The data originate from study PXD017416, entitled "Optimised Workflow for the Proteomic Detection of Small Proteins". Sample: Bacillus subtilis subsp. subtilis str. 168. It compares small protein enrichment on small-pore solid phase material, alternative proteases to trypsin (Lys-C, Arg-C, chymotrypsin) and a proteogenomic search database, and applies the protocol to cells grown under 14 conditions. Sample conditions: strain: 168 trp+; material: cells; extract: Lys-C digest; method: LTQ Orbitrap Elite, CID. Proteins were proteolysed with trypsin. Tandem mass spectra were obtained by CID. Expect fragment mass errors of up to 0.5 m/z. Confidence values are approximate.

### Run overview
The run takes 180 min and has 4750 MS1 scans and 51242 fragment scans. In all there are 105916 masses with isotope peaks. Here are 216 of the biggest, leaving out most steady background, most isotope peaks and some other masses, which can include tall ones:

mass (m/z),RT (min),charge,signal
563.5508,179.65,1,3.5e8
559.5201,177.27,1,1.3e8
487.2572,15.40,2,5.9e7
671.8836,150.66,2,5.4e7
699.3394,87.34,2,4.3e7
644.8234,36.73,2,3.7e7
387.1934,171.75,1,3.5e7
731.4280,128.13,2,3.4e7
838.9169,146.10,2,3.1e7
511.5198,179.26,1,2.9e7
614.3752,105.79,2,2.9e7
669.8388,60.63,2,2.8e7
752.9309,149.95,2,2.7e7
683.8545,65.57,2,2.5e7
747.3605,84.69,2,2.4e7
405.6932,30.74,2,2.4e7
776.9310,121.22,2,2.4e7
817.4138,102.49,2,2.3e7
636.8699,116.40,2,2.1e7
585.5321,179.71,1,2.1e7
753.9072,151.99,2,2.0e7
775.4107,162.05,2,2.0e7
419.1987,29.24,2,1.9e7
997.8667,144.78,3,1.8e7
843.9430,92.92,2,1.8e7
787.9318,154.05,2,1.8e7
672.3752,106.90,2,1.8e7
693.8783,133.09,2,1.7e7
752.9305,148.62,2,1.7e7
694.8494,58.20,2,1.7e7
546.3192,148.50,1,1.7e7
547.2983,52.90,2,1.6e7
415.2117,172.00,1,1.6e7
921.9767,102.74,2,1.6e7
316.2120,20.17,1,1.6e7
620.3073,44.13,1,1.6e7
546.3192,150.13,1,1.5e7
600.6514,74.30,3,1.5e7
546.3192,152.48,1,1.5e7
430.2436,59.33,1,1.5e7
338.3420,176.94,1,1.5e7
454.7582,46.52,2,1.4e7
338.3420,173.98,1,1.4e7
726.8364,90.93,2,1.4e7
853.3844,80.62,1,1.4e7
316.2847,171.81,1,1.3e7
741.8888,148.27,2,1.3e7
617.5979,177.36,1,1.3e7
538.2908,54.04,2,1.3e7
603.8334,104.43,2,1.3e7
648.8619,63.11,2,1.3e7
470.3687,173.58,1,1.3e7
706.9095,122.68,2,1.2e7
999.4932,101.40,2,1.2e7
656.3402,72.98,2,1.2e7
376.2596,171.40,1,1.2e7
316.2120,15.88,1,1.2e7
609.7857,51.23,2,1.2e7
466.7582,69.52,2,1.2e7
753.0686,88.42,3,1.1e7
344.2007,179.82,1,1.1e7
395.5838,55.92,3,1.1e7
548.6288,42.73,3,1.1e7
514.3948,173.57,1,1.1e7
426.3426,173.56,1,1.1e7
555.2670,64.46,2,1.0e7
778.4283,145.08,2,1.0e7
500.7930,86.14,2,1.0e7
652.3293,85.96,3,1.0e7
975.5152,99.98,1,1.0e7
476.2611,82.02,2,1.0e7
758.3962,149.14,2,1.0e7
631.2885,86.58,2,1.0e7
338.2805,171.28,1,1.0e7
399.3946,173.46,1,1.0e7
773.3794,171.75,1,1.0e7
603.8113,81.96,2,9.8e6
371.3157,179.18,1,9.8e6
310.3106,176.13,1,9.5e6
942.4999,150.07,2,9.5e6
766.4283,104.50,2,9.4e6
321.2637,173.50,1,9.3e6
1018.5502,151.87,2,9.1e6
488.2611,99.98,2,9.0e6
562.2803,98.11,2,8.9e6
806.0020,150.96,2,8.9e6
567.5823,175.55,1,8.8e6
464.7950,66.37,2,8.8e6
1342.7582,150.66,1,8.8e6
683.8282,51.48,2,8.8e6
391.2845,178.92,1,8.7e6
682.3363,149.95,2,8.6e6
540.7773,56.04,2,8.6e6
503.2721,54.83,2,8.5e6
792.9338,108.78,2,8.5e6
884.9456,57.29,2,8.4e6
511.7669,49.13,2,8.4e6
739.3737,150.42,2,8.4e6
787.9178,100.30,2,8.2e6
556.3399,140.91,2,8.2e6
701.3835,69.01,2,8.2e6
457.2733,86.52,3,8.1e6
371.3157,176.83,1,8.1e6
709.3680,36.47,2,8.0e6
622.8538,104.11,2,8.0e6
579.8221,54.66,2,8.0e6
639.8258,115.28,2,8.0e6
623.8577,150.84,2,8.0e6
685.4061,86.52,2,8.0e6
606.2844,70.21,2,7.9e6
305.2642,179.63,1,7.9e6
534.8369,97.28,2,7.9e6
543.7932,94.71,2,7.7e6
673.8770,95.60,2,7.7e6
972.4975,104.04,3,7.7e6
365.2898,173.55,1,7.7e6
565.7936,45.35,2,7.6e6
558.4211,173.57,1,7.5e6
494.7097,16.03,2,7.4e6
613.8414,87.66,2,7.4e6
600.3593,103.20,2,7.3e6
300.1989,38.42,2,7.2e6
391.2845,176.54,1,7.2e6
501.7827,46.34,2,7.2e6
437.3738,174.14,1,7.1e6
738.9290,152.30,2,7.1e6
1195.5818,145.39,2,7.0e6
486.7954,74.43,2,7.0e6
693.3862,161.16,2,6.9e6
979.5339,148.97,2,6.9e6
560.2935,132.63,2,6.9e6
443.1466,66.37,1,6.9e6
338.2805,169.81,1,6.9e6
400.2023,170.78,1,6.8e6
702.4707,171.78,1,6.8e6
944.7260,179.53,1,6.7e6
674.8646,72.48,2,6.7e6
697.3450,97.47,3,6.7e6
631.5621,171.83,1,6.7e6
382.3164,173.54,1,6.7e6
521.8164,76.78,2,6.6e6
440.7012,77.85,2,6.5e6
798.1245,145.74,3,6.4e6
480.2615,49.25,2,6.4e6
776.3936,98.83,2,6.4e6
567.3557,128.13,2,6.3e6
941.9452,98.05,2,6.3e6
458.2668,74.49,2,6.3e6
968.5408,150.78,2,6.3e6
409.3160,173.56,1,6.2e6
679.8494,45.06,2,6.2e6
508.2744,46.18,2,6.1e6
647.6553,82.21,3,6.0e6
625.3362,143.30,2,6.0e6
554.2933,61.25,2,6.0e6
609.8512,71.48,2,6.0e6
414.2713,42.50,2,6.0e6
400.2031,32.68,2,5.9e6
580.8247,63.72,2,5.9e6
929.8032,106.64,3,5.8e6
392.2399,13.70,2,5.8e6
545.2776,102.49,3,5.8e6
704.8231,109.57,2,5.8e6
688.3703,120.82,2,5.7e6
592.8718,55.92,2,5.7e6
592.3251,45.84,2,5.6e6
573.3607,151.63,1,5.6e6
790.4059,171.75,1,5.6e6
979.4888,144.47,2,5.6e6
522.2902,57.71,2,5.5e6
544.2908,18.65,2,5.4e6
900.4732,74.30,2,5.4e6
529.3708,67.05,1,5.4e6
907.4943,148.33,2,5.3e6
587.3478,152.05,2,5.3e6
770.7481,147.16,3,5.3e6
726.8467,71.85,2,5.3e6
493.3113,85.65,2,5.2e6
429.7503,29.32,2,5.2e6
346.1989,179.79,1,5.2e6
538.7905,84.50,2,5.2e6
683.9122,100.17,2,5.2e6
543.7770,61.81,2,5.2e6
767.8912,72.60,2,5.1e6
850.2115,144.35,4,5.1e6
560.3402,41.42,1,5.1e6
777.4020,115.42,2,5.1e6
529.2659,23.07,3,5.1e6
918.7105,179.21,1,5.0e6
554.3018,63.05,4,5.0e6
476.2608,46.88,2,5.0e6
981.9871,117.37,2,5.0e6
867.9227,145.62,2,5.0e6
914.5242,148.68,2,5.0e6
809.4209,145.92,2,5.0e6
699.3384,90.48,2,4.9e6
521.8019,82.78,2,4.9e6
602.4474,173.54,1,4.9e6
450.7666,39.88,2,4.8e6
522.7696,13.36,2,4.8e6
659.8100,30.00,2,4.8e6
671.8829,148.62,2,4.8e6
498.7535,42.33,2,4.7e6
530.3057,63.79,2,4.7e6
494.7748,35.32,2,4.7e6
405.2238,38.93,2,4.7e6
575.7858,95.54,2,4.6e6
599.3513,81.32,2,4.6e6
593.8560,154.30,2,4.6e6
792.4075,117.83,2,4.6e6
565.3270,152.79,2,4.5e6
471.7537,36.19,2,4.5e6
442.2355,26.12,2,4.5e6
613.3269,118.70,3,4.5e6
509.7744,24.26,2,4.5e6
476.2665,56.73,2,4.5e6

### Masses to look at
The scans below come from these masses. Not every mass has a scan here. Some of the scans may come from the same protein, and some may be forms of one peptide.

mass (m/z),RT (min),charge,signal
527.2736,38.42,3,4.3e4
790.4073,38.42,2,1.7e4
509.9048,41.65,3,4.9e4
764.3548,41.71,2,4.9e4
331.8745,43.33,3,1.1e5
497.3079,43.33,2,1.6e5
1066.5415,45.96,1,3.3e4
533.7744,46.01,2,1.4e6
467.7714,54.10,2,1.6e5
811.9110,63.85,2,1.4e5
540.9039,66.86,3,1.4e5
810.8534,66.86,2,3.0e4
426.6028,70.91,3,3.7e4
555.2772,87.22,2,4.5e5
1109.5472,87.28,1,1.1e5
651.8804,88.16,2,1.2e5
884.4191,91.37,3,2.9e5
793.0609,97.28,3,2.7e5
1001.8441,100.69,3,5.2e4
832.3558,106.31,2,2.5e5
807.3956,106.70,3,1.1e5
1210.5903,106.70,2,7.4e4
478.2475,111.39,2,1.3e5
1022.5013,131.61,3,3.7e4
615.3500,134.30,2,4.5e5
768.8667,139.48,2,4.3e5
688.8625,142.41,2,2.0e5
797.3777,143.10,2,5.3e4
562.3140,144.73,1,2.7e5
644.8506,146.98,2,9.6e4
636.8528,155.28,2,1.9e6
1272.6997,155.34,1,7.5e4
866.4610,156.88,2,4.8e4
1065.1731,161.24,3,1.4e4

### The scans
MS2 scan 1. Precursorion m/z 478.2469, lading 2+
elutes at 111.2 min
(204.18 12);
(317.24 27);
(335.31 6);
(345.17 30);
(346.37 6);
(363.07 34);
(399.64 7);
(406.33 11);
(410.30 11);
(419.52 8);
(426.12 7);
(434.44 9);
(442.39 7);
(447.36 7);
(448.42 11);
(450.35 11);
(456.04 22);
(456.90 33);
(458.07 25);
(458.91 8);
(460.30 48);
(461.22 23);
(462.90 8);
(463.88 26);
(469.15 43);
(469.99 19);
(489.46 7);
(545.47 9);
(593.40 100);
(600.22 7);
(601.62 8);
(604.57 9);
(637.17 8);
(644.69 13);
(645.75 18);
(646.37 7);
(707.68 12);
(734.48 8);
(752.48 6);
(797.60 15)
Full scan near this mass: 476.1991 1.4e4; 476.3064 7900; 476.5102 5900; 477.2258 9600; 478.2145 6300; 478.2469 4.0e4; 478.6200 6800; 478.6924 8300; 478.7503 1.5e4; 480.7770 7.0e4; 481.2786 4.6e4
Proposed peptide: [Carbamyl]-DGFLYLGK
P(correct): 70%
Identified fragments: 204.18 y2, 317.24 y3, 345.17 b3-H2O, 363.07 b3, 469.15 parent-H2O^2, 593.40 y5, 752.48 b6, 797.60 y7

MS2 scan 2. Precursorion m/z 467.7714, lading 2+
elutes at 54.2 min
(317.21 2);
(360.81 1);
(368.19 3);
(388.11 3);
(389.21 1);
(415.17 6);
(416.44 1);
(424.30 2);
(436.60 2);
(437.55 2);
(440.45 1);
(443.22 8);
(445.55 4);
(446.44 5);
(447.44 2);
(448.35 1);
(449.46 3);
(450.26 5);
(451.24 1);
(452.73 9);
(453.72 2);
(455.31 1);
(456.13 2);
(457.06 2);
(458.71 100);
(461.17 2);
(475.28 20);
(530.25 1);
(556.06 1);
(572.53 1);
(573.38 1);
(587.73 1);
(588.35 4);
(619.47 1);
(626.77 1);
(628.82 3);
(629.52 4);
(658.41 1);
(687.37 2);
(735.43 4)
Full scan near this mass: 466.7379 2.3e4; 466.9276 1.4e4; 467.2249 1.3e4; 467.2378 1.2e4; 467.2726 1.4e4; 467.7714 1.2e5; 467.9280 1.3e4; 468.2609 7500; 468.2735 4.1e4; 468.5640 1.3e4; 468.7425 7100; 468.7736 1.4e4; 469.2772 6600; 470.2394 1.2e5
Proposed peptide: QAFISAGLK
P(correct): 99%
Identified fragments: 368.19 y7^2, 443.22 b4-NH3, 458.71 parent-H2O^2, 475.28 y5, 588.35 y6, 735.43 y7

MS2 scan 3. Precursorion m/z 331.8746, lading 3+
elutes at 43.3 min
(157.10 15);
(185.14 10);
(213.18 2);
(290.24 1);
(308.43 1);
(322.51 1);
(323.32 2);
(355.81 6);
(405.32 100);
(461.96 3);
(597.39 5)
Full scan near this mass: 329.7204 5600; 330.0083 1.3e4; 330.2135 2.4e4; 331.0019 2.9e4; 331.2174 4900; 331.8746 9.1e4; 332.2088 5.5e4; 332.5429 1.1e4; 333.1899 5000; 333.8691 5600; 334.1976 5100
Proposed peptide: AIVLAEHLK
P(correct): 99%
Identified fragments: 157.10 a2, 185.14 b2, 355.81 y6^2, 405.32 y7^2, 461.96 y8^2

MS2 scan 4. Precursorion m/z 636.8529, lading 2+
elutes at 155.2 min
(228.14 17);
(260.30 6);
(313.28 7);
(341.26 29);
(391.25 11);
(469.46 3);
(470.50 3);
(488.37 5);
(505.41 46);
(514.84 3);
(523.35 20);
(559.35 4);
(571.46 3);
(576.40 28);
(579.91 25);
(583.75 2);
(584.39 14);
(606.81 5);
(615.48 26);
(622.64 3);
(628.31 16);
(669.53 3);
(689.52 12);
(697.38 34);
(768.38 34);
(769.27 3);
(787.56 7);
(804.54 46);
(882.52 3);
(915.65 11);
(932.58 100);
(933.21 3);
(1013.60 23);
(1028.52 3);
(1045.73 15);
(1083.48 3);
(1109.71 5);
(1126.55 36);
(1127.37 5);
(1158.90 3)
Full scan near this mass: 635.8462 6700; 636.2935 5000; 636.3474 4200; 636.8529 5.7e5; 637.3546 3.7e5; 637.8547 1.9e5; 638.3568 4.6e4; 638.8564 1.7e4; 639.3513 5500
Proposed peptide: [Carbamyl]-ALIQDIANMLK
P(correct): 90%
Identified fragments: 228.14 b2, 260.30 y2, 313.28 a3, 341.26 b3, 391.25 y3, 469.46 b4, 488.37 y4-NH3, 505.41 y4, 523.35 y9^2, 559.35 y5-NH3, 576.40 y5, 579.91 y10^2, 584.39 b5, 669.53 a6, 689.52 y6, 697.38 b6, 768.38 b7, 769.27 b7 isotope, 787.56 y7-NH3, 804.54 y7, 882.52 b8, 932.58 y8, 1013.60 b9, 1045.73 y9, 1109.71 b10-NH3, 1126.55 b10, 1127.37 b10 isotope

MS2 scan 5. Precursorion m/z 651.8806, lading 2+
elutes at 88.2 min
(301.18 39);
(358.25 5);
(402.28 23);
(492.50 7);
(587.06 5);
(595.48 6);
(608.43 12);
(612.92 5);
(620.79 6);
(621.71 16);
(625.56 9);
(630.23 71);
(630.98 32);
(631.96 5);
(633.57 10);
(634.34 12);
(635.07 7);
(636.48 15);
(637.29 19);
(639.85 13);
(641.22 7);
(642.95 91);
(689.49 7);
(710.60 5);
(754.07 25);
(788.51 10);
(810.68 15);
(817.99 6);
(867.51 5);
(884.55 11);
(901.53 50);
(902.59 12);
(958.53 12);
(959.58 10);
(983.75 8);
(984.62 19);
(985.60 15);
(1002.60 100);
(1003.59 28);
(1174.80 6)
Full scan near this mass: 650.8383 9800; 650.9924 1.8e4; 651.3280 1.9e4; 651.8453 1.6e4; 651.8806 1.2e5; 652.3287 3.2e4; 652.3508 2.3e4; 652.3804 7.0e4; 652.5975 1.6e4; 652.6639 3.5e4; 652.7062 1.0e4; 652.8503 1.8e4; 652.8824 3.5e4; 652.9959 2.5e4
Proposed peptide: [Carbamyl]-YIVNRVLTPGK
P(correct): 85%
Identified fragments: 301.18 y3, 402.28 y4, 492.50 y9^2, 642.95 parent-H2O^2, 689.49 b5, 788.51 b6, 867.51 y8-NH3, 884.55 y8, 901.53 b7, 902.59 b7 isotope, 983.75 y9, 984.62 b8-H2O, 1002.60 b8, 1003.59 b8 isotope

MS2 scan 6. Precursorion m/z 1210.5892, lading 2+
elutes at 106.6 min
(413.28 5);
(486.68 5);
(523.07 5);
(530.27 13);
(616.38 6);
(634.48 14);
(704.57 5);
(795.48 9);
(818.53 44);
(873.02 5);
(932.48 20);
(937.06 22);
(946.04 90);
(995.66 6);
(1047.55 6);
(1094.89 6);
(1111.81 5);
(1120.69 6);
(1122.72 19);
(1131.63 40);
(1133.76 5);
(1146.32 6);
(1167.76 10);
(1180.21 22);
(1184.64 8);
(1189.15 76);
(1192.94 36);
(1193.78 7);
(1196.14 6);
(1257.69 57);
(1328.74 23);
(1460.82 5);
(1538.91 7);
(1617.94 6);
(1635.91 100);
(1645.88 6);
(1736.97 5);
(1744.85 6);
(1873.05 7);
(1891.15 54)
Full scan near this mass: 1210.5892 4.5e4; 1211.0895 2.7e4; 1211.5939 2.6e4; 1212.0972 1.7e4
Proposed peptide: [Carbamyl]-DGTNVPGTPPLAPLDHYEQEVK
P(correct): 85%
Identified fragments: 413.28 b4-H2O, 530.27 b5, 795.48 y6, 818.53 y14^2, 932.48 y7, 937.06 y17-H2O^2, 946.04 y17^2, 995.66 y18^2, 1047.55 y8, 1122.72 y21-H2O^2, 1131.63 y21^2, 1257.69 y10, 1328.74 y11, 1460.82 a15, 1538.91 y13, 1617.94 y14-H2O, 1635.91 y14, 1736.97 y15, 1873.05 y17-H2O, 1891.15 y17

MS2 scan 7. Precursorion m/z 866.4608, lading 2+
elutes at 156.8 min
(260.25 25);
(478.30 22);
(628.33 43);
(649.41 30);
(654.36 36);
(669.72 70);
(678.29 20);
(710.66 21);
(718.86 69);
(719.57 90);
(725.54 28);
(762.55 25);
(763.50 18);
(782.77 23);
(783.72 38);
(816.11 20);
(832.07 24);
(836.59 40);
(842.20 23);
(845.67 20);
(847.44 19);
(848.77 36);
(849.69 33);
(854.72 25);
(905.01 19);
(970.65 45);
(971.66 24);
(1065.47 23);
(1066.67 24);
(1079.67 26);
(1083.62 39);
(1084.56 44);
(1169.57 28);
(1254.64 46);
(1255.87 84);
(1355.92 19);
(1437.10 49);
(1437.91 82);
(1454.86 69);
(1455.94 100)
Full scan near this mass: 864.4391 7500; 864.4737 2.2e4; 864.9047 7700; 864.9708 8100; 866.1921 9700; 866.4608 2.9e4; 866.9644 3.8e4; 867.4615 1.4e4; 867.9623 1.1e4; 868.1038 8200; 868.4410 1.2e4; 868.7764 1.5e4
Proposed peptide: ALIQDIANMLK[Carbamyl]TVQM
P(correct): 90%
Identified fragments: 260.25 y2-H2O, 478.30 y4, 649.41 y5, 654.36 b6, 725.54 b7, 762.55 y6, 970.65 b9, 971.66 b9 isotope, 1065.47 b10-H2O, 1066.67 b10-NH3, 1083.62 b10, 1254.64 b11, 1355.92 b12, 1454.86 b13

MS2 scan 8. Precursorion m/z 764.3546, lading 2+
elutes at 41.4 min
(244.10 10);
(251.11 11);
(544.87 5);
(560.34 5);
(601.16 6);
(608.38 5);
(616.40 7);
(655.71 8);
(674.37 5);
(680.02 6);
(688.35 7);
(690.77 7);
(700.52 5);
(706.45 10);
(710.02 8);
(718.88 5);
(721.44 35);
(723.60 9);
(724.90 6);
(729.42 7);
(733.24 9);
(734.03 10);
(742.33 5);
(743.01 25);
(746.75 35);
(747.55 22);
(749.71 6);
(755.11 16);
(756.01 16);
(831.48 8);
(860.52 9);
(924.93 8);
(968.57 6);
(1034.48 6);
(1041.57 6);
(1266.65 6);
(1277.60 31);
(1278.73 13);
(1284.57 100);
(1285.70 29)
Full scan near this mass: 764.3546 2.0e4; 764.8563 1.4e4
Proposed peptide: HLGC[Carbamidomethyl]TVNWNSDPK
P(correct): 90%
Identified fragments: 244.10 y2, 251.11 b2, 560.34 y5, 729.42 y6-NH3, 746.75 y6, 755.11 parent-H2O^2, 860.52 y7, 968.57 b8, 1266.65 b11-H2O, 1277.60 y11, 1278.73 y11 isotope, 1284.57 b11, 1285.70 b11 isotope

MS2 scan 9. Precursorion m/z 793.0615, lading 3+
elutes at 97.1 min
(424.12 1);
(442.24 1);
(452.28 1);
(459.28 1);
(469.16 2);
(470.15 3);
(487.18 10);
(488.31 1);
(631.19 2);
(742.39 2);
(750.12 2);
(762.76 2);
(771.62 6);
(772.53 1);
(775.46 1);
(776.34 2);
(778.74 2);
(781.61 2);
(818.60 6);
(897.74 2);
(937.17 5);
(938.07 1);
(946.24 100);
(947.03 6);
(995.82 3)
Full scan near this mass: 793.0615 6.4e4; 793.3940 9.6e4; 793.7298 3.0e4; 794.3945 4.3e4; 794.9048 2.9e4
Relative to scan 6, this peptide measures about 43.00 Da lighter. Shared peaks include that scan's y14^2, y17^2 and y18^2. Moved by the same mass: that scan's b5 to 487.18.
Proposed peptide: DGTNVPGTPPLAPLDHYEQEVK
P(correct): 60%
Identified fragments: 469.16 b5-H2O, 470.15 b5-NH3, 487.18 b5, 488.31 b5 isotope, 818.60 y14^2, 937.17 y17-H2O^2, 946.24 y17^2, 995.82 y18^2

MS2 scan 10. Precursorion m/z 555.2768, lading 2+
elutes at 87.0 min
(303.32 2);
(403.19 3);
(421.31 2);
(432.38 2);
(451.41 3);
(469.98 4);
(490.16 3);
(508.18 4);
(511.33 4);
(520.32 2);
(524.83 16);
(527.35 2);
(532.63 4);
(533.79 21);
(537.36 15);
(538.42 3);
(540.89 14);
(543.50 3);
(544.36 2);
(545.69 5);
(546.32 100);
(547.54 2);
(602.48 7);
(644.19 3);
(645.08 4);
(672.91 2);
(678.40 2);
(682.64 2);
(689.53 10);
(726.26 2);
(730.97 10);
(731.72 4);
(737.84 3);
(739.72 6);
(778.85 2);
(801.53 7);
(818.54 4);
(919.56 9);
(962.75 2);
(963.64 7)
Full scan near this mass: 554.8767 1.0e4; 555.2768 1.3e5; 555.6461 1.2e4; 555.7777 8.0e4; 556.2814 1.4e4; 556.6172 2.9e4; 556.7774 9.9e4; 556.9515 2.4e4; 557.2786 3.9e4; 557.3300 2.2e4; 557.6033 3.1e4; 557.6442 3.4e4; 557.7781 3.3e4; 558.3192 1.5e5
Proposed peptide: [Carbamyl]-FTESGLEGVK
P(correct): 90%
Identified fragments: 303.32 y3, 403.19 b3-H2O, 421.31 b3, 432.38 y4, 508.18 b4, 527.35 y5-H2O, 537.36 a5, 546.32 parent-H2O^2, 602.48 y6, 678.40 b6, 689.53 y7, 801.53 y8-NH3, 818.54 y8, 919.56 y9, 963.64 b9

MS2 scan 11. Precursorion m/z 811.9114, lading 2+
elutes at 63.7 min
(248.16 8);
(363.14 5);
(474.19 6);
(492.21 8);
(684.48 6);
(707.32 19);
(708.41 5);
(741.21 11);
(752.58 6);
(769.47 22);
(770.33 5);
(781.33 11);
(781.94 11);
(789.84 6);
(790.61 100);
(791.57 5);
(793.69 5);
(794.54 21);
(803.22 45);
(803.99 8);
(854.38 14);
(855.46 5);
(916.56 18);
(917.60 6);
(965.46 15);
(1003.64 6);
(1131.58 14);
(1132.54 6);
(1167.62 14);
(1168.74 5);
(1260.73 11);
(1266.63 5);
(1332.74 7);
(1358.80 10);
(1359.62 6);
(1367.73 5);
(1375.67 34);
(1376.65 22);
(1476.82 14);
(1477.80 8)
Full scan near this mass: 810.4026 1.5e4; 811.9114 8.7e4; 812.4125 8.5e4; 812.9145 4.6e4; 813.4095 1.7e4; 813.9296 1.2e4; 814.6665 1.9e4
Proposed peptide: [Carbamyl]-GTVRQAIFSQEDTK
P(correct): 80%
Identified fragments: 248.16 y2, 363.14 y3, 474.19 y4-H2O, 492.21 y4, 707.32 y6, 708.41 y6 isotope, 769.47 b7, 770.33 b7 isotope, 803.22 parent-H2O^2, 854.38 y7, 855.46 y7 isotope, 916.56 b8, 917.60 b8 isotope, 1003.64 b9, 1131.58 b10, 1132.54 b10 isotope, 1260.73 b11, 1375.67 b12, 1376.65 b12 isotope, 1476.82 b13, 1477.80 b13 isotope

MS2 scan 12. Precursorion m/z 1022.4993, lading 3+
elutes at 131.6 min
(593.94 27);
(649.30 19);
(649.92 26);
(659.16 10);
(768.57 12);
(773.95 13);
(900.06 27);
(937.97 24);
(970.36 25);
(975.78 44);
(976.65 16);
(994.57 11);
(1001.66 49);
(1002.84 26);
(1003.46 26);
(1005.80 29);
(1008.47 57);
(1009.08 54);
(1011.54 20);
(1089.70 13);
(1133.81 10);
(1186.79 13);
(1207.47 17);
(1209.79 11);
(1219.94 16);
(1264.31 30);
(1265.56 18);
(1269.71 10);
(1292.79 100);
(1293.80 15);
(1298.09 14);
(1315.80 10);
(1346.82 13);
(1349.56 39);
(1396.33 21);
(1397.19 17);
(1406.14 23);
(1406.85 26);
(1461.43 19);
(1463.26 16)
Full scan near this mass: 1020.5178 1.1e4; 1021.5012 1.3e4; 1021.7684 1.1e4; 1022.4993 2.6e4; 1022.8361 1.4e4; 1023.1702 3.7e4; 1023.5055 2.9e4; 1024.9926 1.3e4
Proposed peptide: [Carbamyl]-VLNLGGGFGIRYTEDDEPLHATEYVEK
P(correct): 30%
Identified fragments: 593.94 y10^2, 649.30 y5-H2O, 768.57 y6, 970.36 y16^2, 1089.70 y9, 1186.79 y10, 1315.80 y11, 1406.14 y25^2

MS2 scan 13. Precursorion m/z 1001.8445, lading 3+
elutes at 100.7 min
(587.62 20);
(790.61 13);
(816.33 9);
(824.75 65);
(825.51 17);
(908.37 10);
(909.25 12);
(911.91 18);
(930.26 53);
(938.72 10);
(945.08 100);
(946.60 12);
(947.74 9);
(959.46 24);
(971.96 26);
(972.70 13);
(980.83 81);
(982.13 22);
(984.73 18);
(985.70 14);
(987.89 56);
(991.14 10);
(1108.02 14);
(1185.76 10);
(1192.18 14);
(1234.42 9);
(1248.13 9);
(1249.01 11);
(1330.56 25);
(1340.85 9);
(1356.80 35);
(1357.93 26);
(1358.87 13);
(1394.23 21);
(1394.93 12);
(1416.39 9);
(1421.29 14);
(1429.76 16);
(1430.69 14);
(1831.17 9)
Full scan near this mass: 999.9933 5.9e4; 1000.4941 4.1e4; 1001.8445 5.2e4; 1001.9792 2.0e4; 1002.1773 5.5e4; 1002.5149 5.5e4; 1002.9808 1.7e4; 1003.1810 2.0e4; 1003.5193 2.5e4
Proposed peptide: [Carbamyl]-EVPGVRQYVAVDGGMNDNIRPALYQAK
P(correct): 35%
Identified fragments: 587.62 y10^2, 790.61 y7, 824.75 y15^2, 911.91 y25^3, 946.60 y8, 947.74 y8 isotope, 972.70 b8, 1108.02 b20^2, 1248.13 b23^2, 1356.80 b12, 1357.93 b12 isotope, 1416.39 y26^2, 1831.17 b17

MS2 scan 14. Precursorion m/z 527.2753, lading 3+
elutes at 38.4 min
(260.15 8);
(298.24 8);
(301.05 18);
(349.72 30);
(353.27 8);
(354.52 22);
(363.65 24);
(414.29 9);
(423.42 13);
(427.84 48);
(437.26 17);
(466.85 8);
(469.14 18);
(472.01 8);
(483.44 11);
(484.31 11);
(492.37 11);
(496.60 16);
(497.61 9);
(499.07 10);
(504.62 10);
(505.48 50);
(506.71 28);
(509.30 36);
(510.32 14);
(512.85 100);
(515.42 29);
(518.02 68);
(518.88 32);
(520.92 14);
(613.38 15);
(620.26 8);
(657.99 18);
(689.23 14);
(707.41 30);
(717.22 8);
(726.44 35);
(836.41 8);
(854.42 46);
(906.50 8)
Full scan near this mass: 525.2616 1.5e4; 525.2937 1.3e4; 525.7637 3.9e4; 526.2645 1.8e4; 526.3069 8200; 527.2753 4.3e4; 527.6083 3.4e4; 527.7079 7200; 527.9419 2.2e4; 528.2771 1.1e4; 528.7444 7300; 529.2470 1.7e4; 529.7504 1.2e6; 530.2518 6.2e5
Proposed peptide: GTVRQAIFSQEDTK
P(correct): 99%
Identified fragments: 298.24 b6-H2O^2, 363.65 b7^2, 414.29 b4, 427.84 y7^2, 437.26 b8^2, 472.01 b9-H2O^2, 484.31 y8^2, 492.37 y4, 613.38 b6, 620.26 y5, 657.99 b12-H2O^2, 707.41 y6, 717.22 b13^2, 726.44 b7, 836.41 y7-H2O, 854.42 y7

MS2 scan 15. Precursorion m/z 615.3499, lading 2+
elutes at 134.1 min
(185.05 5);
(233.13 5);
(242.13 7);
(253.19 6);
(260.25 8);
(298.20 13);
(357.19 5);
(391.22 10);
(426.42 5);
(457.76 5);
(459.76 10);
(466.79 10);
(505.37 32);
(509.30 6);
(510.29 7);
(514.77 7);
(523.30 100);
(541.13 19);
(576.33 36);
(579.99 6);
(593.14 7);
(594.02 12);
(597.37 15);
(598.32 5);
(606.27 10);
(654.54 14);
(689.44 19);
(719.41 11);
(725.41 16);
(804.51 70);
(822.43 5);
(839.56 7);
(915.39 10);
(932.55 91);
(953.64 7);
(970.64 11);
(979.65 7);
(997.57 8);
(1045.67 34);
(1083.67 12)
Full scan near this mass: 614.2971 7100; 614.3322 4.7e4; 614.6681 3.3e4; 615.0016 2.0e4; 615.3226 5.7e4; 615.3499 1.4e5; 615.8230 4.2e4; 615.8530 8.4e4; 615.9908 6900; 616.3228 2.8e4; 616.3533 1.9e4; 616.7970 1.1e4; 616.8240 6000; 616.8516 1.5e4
Compared with scan 4, the neutral mass is about 43.01 Da lighter. Recurring here: scan 4's y3, y4, y5, y6, y7, y8, y9 and y10^2. Shifted by that mass: scan 4's b2 to 185.05, b3 to 298.20, b4 to 426.42, b6 to 654.54, b7 to 725.41.
Proposed peptide: ALIQDIANMLK
P(correct): 99%
Identified fragments: 185.05 b2, 260.25 y2, 298.20 b3, 391.22 y3, 426.42 b4, 457.76 y8-H2O^2, 466.79 y8^2, 505.37 y4, 523.30 y9^2 or b5-H2O, 576.33 y5, 579.99 y10^2, 606.27 parent-H2O^2, 654.54 b6, 689.44 y6, 725.41 b7, 804.51 y7, 822.43 b8-NH3, 839.56 b8, 932.55 y8, 953.64 b9-NH3, 970.64 b9, 1045.67 y9, 1083.67 b10

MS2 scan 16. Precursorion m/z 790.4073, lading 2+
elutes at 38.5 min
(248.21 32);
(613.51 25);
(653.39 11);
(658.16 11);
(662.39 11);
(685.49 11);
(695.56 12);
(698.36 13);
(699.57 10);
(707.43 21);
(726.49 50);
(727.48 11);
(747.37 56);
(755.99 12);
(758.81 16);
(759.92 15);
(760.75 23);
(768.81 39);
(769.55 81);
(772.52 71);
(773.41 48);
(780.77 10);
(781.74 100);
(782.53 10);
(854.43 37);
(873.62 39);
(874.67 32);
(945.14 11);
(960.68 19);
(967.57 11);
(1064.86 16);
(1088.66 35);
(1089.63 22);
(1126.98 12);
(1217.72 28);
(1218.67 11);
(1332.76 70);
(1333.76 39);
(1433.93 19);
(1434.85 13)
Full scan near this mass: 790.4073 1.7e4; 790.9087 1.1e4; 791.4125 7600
The same neutral mass as scan 14, at another charge and at about the same time. Shared peaks include that scan's b6, b7, y6 and y7.
Proposed peptide: GTVRQAIFSQEDTK
P(correct): 99%
Identified fragments: 248.21 y2, 613.51 b6, 707.43 y6, 726.49 b7, 727.48 b7 isotope, 781.74 parent-H2O^2, 854.43 y7, 873.62 b8, 960.68 b9, 967.57 y8, 1088.66 b10, 1089.63 b10 isotope, 1217.72 b11, 1218.67 b11 isotope, 1332.76 b12, 1333.76 b12 isotope, 1433.93 b13, 1434.85 b13 isotope

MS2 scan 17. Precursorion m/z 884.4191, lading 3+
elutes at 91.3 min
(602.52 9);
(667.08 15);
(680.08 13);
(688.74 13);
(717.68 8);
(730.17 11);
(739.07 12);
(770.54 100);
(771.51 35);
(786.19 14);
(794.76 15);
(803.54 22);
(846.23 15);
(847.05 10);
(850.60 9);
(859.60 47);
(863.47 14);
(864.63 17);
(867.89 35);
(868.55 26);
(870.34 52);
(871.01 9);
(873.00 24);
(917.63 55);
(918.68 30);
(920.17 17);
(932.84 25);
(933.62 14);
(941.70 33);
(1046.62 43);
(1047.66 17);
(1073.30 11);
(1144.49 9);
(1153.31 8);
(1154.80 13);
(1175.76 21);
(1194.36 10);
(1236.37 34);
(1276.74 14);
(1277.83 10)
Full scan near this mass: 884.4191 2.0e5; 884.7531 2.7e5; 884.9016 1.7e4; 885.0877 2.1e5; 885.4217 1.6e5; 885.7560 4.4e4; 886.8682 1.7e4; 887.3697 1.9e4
Proposed peptide: [Carbamyl]-HYYPHGVEYGETEEFPVQVVTK
P(correct): 30%
Identified fragments: 739.07 b12^2, 770.54 y7, 771.51 y7 isotope, 803.54 b13^2, 867.89 b14^2, 917.63 y8, 918.68 y8 isotope, 941.70 b15^2, 1046.62 y9, 1047.66 y9 isotope, 1073.30 y19^2, 1153.31 b19^2, 1154.80 y20^2, 1175.76 y10, 1236.37 y21^2, 1276.74 y11, 1277.83 y11 isotope

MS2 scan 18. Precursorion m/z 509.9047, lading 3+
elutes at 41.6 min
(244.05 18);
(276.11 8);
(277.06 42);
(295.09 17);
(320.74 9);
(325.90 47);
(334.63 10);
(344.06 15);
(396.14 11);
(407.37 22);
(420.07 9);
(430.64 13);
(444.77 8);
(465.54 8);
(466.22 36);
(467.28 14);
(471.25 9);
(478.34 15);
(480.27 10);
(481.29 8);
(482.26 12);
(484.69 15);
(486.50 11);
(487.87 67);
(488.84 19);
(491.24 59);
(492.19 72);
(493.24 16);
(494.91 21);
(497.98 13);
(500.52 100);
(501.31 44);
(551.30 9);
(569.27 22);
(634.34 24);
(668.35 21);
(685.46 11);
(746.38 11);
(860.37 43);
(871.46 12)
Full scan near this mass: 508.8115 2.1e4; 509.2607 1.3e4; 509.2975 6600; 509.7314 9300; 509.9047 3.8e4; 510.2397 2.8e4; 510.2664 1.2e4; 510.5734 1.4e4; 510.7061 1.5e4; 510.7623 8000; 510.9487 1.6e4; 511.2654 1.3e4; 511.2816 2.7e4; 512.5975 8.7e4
The same neutral mass as scan 8, in a different charge state and at about the same time. Recurring here: that scan's y2, y6 and y7.
Proposed peptide: HLGC[Carbamidomethyl]TVNWNSDPK
P(correct): 90%
Identified fragments: 244.05 y2, 325.90 b6-H2O^2, 334.63 b6^2, 430.64 y7^2, 480.27 y8^2, 484.69 b8^2, 551.30 b5-H2O, 569.27 b5, 668.35 b6, 746.38 y6, 860.37 y7

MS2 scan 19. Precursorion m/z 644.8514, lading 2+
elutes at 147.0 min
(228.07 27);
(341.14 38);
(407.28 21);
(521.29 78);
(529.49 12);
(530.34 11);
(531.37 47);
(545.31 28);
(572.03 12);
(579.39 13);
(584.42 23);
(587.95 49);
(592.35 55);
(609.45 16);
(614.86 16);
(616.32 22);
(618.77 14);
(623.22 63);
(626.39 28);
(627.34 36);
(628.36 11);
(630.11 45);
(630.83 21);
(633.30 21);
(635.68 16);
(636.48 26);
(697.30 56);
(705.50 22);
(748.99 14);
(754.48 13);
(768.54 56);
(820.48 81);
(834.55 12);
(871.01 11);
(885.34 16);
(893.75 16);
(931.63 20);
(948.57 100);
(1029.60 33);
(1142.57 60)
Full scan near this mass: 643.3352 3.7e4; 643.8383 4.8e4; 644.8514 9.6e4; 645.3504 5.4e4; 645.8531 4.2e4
Compared with scan 4, this peptide measures about 16.00 Da heavier. The peaks in common include scan 4's b2, b3, b5, b6 and b7. Shifted by that mass: scan 4's b9 to 1029.60, b10 to 1142.57, y3 to 407.28, y4 to 521.29, y5 to 592.35.
Proposed peptide: [Carbamyl]-ALIQDIANM[Oxidation]LK
P(correct): 90%
Identified fragments: 228.07 b2, 341.14 b3, 407.28 y3, 521.29 y4, 531.37 y9^2, 584.42 b5, 587.95 y10^2, 592.35 y5, 635.68 parent-H2O^2, 697.30 b6, 705.50 y6, 768.54 b7, 820.48 y7, 948.57 y8, 1029.60 b9, 1142.57 b10

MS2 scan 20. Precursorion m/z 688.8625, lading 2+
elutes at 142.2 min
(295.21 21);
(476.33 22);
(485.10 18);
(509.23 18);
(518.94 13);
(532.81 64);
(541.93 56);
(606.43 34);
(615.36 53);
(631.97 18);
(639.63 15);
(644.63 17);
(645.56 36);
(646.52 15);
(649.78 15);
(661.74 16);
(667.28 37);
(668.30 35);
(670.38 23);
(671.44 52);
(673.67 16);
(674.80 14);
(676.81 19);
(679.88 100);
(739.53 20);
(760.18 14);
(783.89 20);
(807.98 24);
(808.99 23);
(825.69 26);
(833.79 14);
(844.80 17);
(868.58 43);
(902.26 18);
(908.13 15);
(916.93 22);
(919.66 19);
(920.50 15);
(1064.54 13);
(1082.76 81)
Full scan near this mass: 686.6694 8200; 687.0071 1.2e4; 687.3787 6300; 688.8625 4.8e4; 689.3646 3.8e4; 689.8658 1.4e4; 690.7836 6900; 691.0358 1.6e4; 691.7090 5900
Proposed peptide: [Carbamyl]-AAVRNIAETLFE
P(correct): 85%
Identified fragments: 295.21 y2, 509.23 y4, 541.93 b10^2, 615.36 b11^2, 631.97 y11^2, 679.88 parent-H2O^2, 739.53 b7, 868.58 b8, 1064.54 b10-H2O, 1082.76 b10

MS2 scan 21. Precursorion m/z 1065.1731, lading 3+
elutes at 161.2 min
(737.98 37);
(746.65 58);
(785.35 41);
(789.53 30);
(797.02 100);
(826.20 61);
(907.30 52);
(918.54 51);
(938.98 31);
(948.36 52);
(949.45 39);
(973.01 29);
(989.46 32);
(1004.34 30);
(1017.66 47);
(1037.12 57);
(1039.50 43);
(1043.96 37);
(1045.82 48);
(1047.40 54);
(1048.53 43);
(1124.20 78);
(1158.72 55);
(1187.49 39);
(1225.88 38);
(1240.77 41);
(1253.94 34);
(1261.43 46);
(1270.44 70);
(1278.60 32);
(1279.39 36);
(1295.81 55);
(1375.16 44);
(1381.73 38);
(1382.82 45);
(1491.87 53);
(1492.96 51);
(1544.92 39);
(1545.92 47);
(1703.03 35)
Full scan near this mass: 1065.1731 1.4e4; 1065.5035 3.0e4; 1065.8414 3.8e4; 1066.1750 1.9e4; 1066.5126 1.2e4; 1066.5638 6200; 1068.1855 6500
Proposed peptide: [Carbamyl]-LLEWAEYVGNYYGTPVDYVEQTLQDGK
P(correct): 40%
Identified fragments: 746.65 y13^2, 785.35 b6, 789.53 y7, 797.02 y14^2, 907.30 y16^2, 918.54 y8, 948.36 b7, 949.45 b7 isotope, 1017.66 y9, 1045.82 y18^2, 1047.40 b8, 1048.53 b8 isotope, 1295.81 y11, 1381.73 b11, 1491.87 y13, 1492.96 y13 isotope, 1544.92 b12, 1703.03 b14

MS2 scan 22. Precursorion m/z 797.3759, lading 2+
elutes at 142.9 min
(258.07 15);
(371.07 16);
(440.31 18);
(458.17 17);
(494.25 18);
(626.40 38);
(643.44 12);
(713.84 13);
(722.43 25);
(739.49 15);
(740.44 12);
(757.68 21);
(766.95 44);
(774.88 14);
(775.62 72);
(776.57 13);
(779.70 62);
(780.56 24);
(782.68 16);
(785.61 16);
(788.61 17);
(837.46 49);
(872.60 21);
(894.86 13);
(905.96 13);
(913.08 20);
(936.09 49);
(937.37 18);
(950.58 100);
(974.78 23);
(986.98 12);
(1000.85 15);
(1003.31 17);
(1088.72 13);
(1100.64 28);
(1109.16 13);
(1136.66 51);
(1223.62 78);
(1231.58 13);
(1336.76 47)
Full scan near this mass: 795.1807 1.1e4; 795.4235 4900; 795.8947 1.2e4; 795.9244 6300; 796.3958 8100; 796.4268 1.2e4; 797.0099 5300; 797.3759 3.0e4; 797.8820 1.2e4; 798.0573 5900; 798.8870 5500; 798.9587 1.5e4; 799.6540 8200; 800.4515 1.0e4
Proposed peptide: [Carbamidomethyl]-AELSWLDDLMESK
P(correct): 55%
Runners-up: AE[Carbamidomethyl]LSWLDDLMESK (10%)
Identified fragments (best match): 258.07 b2, 440.31 b4-H2O, 494.25 y4, 626.40 b5-H2O, 722.43 y6, 739.49 b6-H2O, 788.61 parent-H2O^2, 837.46 y7, 872.60 b7, 950.58 y8, 1100.64 b9, 1136.66 y9, 1223.62 y10, 1231.58 b10, 1336.76 y11

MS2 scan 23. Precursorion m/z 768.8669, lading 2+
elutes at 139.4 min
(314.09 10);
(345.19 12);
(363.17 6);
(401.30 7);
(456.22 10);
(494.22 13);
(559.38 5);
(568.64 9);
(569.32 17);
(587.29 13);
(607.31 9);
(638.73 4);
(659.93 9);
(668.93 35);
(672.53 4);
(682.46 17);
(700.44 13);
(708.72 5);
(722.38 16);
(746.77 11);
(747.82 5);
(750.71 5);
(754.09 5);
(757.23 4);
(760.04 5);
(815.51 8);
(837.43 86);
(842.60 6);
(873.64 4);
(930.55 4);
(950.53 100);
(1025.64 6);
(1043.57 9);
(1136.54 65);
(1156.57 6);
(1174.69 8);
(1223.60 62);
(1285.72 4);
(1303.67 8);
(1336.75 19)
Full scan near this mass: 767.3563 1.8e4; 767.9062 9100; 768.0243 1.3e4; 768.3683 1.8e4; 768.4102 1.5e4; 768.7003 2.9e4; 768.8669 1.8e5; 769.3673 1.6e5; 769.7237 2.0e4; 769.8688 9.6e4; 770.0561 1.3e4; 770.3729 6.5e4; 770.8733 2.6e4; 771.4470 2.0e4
Proposed peptide: AELSWLDDLMESK
P(correct): 99%
Identified fragments: 314.09 b3, 345.19 y3-H2O, 363.17 y3, 401.30 b4, 494.22 y4, 559.38 a5, 569.32 b5-H2O, 587.29 b5, 607.31 y5, 659.93 y11-H2O^2, 668.93 y11^2, 672.53 a6, 682.46 b6-H2O, 700.44 b6, 722.38 y6, 760.04 parent-H2O^2, 815.51 b7, 837.43 y7, 930.55 b8, 950.53 y8, 1025.64 b9-H2O, 1043.57 b9, 1136.54 y9, 1156.57 b10-H2O, 1174.69 b10, 1223.60 y10, 1285.72 b11-H2O, 1303.67 b11, 1336.75 y11

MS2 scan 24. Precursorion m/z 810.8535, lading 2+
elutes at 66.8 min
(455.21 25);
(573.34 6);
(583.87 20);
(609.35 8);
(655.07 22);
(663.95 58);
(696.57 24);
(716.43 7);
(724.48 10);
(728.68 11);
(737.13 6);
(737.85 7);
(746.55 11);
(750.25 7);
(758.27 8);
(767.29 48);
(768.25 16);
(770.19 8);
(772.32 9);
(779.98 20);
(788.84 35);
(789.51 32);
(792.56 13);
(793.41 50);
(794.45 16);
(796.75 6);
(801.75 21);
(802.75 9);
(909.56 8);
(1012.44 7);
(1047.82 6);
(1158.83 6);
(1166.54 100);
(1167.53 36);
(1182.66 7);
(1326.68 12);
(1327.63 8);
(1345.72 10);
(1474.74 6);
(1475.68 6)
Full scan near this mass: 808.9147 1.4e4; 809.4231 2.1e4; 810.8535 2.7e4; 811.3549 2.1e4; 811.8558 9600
Proposed peptide: FFC[Carbamidomethyl]PC[Carbamidomethyl]HYGLYEK
P(correct): 99%
Identified fragments: 455.21 b3, 583.87 y9^2, 609.35 y5, 655.07 y10-H2O^2, 663.95 y10^2, 772.32 y6, 801.75 parent-H2O^2, 909.56 y7, 1012.44 b7, 1166.54 y9, 1167.53 y9 isotope, 1182.66 b9, 1326.68 y10, 1345.72 b10, 1474.74 b11, 1475.68 b11 isotope

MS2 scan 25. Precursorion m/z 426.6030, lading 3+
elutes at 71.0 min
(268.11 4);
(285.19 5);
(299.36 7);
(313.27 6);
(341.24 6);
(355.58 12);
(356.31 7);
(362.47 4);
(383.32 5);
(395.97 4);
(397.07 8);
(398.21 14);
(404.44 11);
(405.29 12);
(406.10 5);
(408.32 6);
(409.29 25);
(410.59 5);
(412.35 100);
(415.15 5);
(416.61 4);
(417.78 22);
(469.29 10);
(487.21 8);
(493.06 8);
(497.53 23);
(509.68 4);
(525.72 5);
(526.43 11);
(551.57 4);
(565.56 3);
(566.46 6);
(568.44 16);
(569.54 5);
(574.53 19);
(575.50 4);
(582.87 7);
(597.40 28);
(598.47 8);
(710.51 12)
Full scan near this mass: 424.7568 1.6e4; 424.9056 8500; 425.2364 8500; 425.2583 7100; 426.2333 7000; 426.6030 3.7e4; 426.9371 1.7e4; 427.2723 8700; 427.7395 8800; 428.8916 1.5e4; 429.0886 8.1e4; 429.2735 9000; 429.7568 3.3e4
Relative to scan 3, this peptide measures about 284.19 Da heavier. The peaks in common include that scan's y6^2 and y7^2. Shifted by that mass: that scan's b2 to 469.29 (b4 here).
Proposed peptide: IK[Carbamyl]AIVLAEHLK
P(correct): 50%
Runners-up: [Carbamyl]-IKAIVLAEHLK (35%)
Identified fragments (best match): 285.19 b2, 299.36 y5^2, 355.58 y6^2, 356.31 b3, 405.29 y7^2, 469.29 b4, 497.53 y9^2, 526.43 y4, 566.46 b10^2, 568.44 b5, 569.54 b5 isotope, 582.87 y10^2, 597.40 y5, 598.47 y5 isotope, 710.51 y6

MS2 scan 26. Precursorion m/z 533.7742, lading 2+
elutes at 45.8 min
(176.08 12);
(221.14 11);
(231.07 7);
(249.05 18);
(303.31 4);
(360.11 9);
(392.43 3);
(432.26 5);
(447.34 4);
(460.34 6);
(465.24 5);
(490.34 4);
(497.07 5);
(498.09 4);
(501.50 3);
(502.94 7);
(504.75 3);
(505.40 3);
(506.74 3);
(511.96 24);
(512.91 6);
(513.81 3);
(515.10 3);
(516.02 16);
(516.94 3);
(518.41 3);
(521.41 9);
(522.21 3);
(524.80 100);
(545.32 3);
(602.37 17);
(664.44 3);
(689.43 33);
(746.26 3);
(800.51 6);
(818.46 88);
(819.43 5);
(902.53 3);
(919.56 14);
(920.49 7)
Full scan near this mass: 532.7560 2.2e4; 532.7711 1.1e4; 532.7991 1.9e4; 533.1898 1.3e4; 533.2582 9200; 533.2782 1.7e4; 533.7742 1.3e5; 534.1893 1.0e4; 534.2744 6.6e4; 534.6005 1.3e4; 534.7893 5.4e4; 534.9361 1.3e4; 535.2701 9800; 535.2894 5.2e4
Against scan 10, this peptide measures about 43.01 Da lighter. Recurring here: scan 10's y3, y4, y6, y7, y8 and y9. Moved by the same mass: that scan's b4 to 465.24, b9 to 920.49.
Proposed peptide: FTESGLEGVK
P(correct): 99%
Identified fragments: 221.14 a2, 231.07 b2-H2O, 249.05 b2, 303.31 y3, 360.11 b3-H2O, 432.26 y4, 447.34 b4-H2O, 460.34 y9^2, 465.24 b4, 522.21 b5, 524.80 parent-H2O^2, 545.32 y5, 602.37 y6, 689.43 y7, 800.51 y8-H2O, 818.46 y8, 819.43 y8 isotope, 919.56 y9, 920.49 b9

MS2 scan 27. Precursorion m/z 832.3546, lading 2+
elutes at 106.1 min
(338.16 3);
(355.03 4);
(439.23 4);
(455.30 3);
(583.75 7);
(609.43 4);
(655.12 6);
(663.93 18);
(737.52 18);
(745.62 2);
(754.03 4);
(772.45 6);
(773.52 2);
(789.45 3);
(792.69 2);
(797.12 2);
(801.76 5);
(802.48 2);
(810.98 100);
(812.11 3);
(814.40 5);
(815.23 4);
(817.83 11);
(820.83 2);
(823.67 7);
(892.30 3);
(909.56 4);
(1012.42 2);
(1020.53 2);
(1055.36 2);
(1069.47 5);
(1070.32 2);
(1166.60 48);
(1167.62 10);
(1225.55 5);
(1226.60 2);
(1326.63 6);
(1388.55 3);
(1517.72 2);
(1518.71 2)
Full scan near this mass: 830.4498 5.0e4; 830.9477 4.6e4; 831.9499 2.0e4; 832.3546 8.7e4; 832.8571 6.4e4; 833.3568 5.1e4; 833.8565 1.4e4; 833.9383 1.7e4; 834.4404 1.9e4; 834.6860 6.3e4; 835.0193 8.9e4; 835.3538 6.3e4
Compared with scan 24, the neutral mass is about 43.00 Da heavier. Recurring here: that scan's y5, y6, y7, y9, y9^2, y10 and y10^2. Moved by the same mass: that scan's b7 to 1055.36, b9 to 1225.55, b10 to 1388.55, b11 to 1517.72.
Proposed peptide: [Carbamyl]-FFC[Carbamidomethyl]PC[Carbamidomethyl]HYGLYEK
P(correct): 85%
Identified fragments: 338.16 b2, 439.23 y3, 455.30 y7^2, 583.75 y9^2, 609.43 y5, 663.93 y10^2, 737.52 y11^2, 772.45 y6, 773.52 y6 isotope, 892.30 b6, 909.56 y7, 1055.36 b7, 1069.47 y8, 1070.32 y8 isotope, 1166.60 y9, 1167.62 y9 isotope, 1225.55 b9, 1226.60 b9 isotope, 1326.63 y10, 1388.55 b10, 1517.72 b11, 1518.71 b11 isotope

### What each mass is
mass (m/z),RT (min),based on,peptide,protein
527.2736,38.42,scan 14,GTVRQAIFSQEDTK,gmk
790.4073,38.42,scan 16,GTVRQAIFSQEDTK,gmk
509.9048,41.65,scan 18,HLGC[Carbamidomethyl]TVNWNSDPK,qcrA
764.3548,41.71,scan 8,HLGC[Carbamidomethyl]TVNWNSDPK,qcrA
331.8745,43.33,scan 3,AIVLAEHLK,gmk
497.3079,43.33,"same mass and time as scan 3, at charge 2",AIVLAEHLK,gmk
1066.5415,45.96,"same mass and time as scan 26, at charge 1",FTESGLEGVK,ylbA
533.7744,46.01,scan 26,FTESGLEGVK,ylbA
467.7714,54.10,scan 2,QAFISAGLK,lysA
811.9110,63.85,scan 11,[Carbamyl]-GTVRQAIFSQEDTK (uncertain),"gmk, if the peptide is right"
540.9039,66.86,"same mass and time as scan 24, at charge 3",FFC[Carbamidomethyl]PC[Carbamidomethyl]HYGLYEK,qcrA
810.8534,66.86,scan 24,FFC[Carbamidomethyl]PC[Carbamidomethyl]HYGLYEK,qcrA
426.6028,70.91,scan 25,IK[Carbamyl]AIVLAEHLK (site uncertain),gmk
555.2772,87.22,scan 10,[Carbamyl]-FTESGLEGVK,ylbA
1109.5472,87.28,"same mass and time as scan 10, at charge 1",[Carbamyl]-FTESGLEGVK,ylbA
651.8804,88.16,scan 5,[Carbamyl]-YIVNRVLTPGK,yozC
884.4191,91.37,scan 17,[Carbamyl]-HYYPHGVEYGETEEFPVQVVTK (only a guess),"ylbA, if the peptide is right"
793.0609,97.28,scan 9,DGTNVPGTPPLAPLDHYEQEVK (uncertain),"qcrA, if the peptide is right"
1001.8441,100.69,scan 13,[Carbamyl]-EVPGVRQYVAVDGGMNDNIRPALYQAK (only a guess),"lysA, if the peptide is right"
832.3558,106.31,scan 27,[Carbamyl]-FFC[Carbamidomethyl]PC[Carbamidomethyl]HYGLYEK,qcrA
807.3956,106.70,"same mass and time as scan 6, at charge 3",[Carbamyl]-DGTNVPGTPPLAPLDHYEQEVK,qcrA
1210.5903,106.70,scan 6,[Carbamyl]-DGTNVPGTPPLAPLDHYEQEVK,qcrA
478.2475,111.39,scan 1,[Carbamyl]-DGFLYLGK (uncertain),"qcrA, if the peptide is right"
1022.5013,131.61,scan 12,[Carbamyl]-VLNLGGGFGIRYTEDDEPLHATEYVEK (only a guess),"lysA, if the peptide is right"
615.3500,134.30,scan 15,ALIQDIANMLK,ylbA
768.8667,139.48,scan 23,AELSWLDDLMESK,ylbA
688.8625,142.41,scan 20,[Carbamyl]-AAVRNIAETLFE,yojN
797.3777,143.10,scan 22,[Carbamidomethyl]-AELSWLDDLMESK (uncertain),"ylbA, if the peptide is right"
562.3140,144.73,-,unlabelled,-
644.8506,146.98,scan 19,[Carbamyl]-ALIQDIANM[Oxidation]LK,ylbA
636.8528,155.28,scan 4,[Carbamyl]-ALIQDIANMLK,ylbA
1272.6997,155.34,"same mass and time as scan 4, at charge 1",[Carbamyl]-ALIQDIANMLK,ylbA
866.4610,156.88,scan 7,ALIQDIANMLK[Carbamyl]TVQM,ylbA
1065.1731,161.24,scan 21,[Carbamyl]-LLEWAEYVGNYYGTPVDYVEQTLQDGK (only a guess),"gmk, if the peptide is right"

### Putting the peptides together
- Scans 3, 14, 16 and 25: 3 peptides of Guanylate kinase (gmk, O34328). These scans cover residues 19-32 and 179-189 of its 204 residues. Scans 11 and 21 may belong here too.
- Scans 4, 7, 10, 15, 19, 23 and 26: 4 peptides of Uncharacterized protein YlbA (ylbA, O34743). These scans cover residues 4-26 and 106-120 of its 120 residues. Scans 17 and 22 may belong here too.
- Scans 6, 8, 18, 24 and 27: 3 peptides of Menaquinol:cytochrome c reductase iron-sulfur subunit (qcrA, P46911). These scans cover residues 102-114 and 119-152 of its 167 residues. Scans 1 and 9 may belong here too.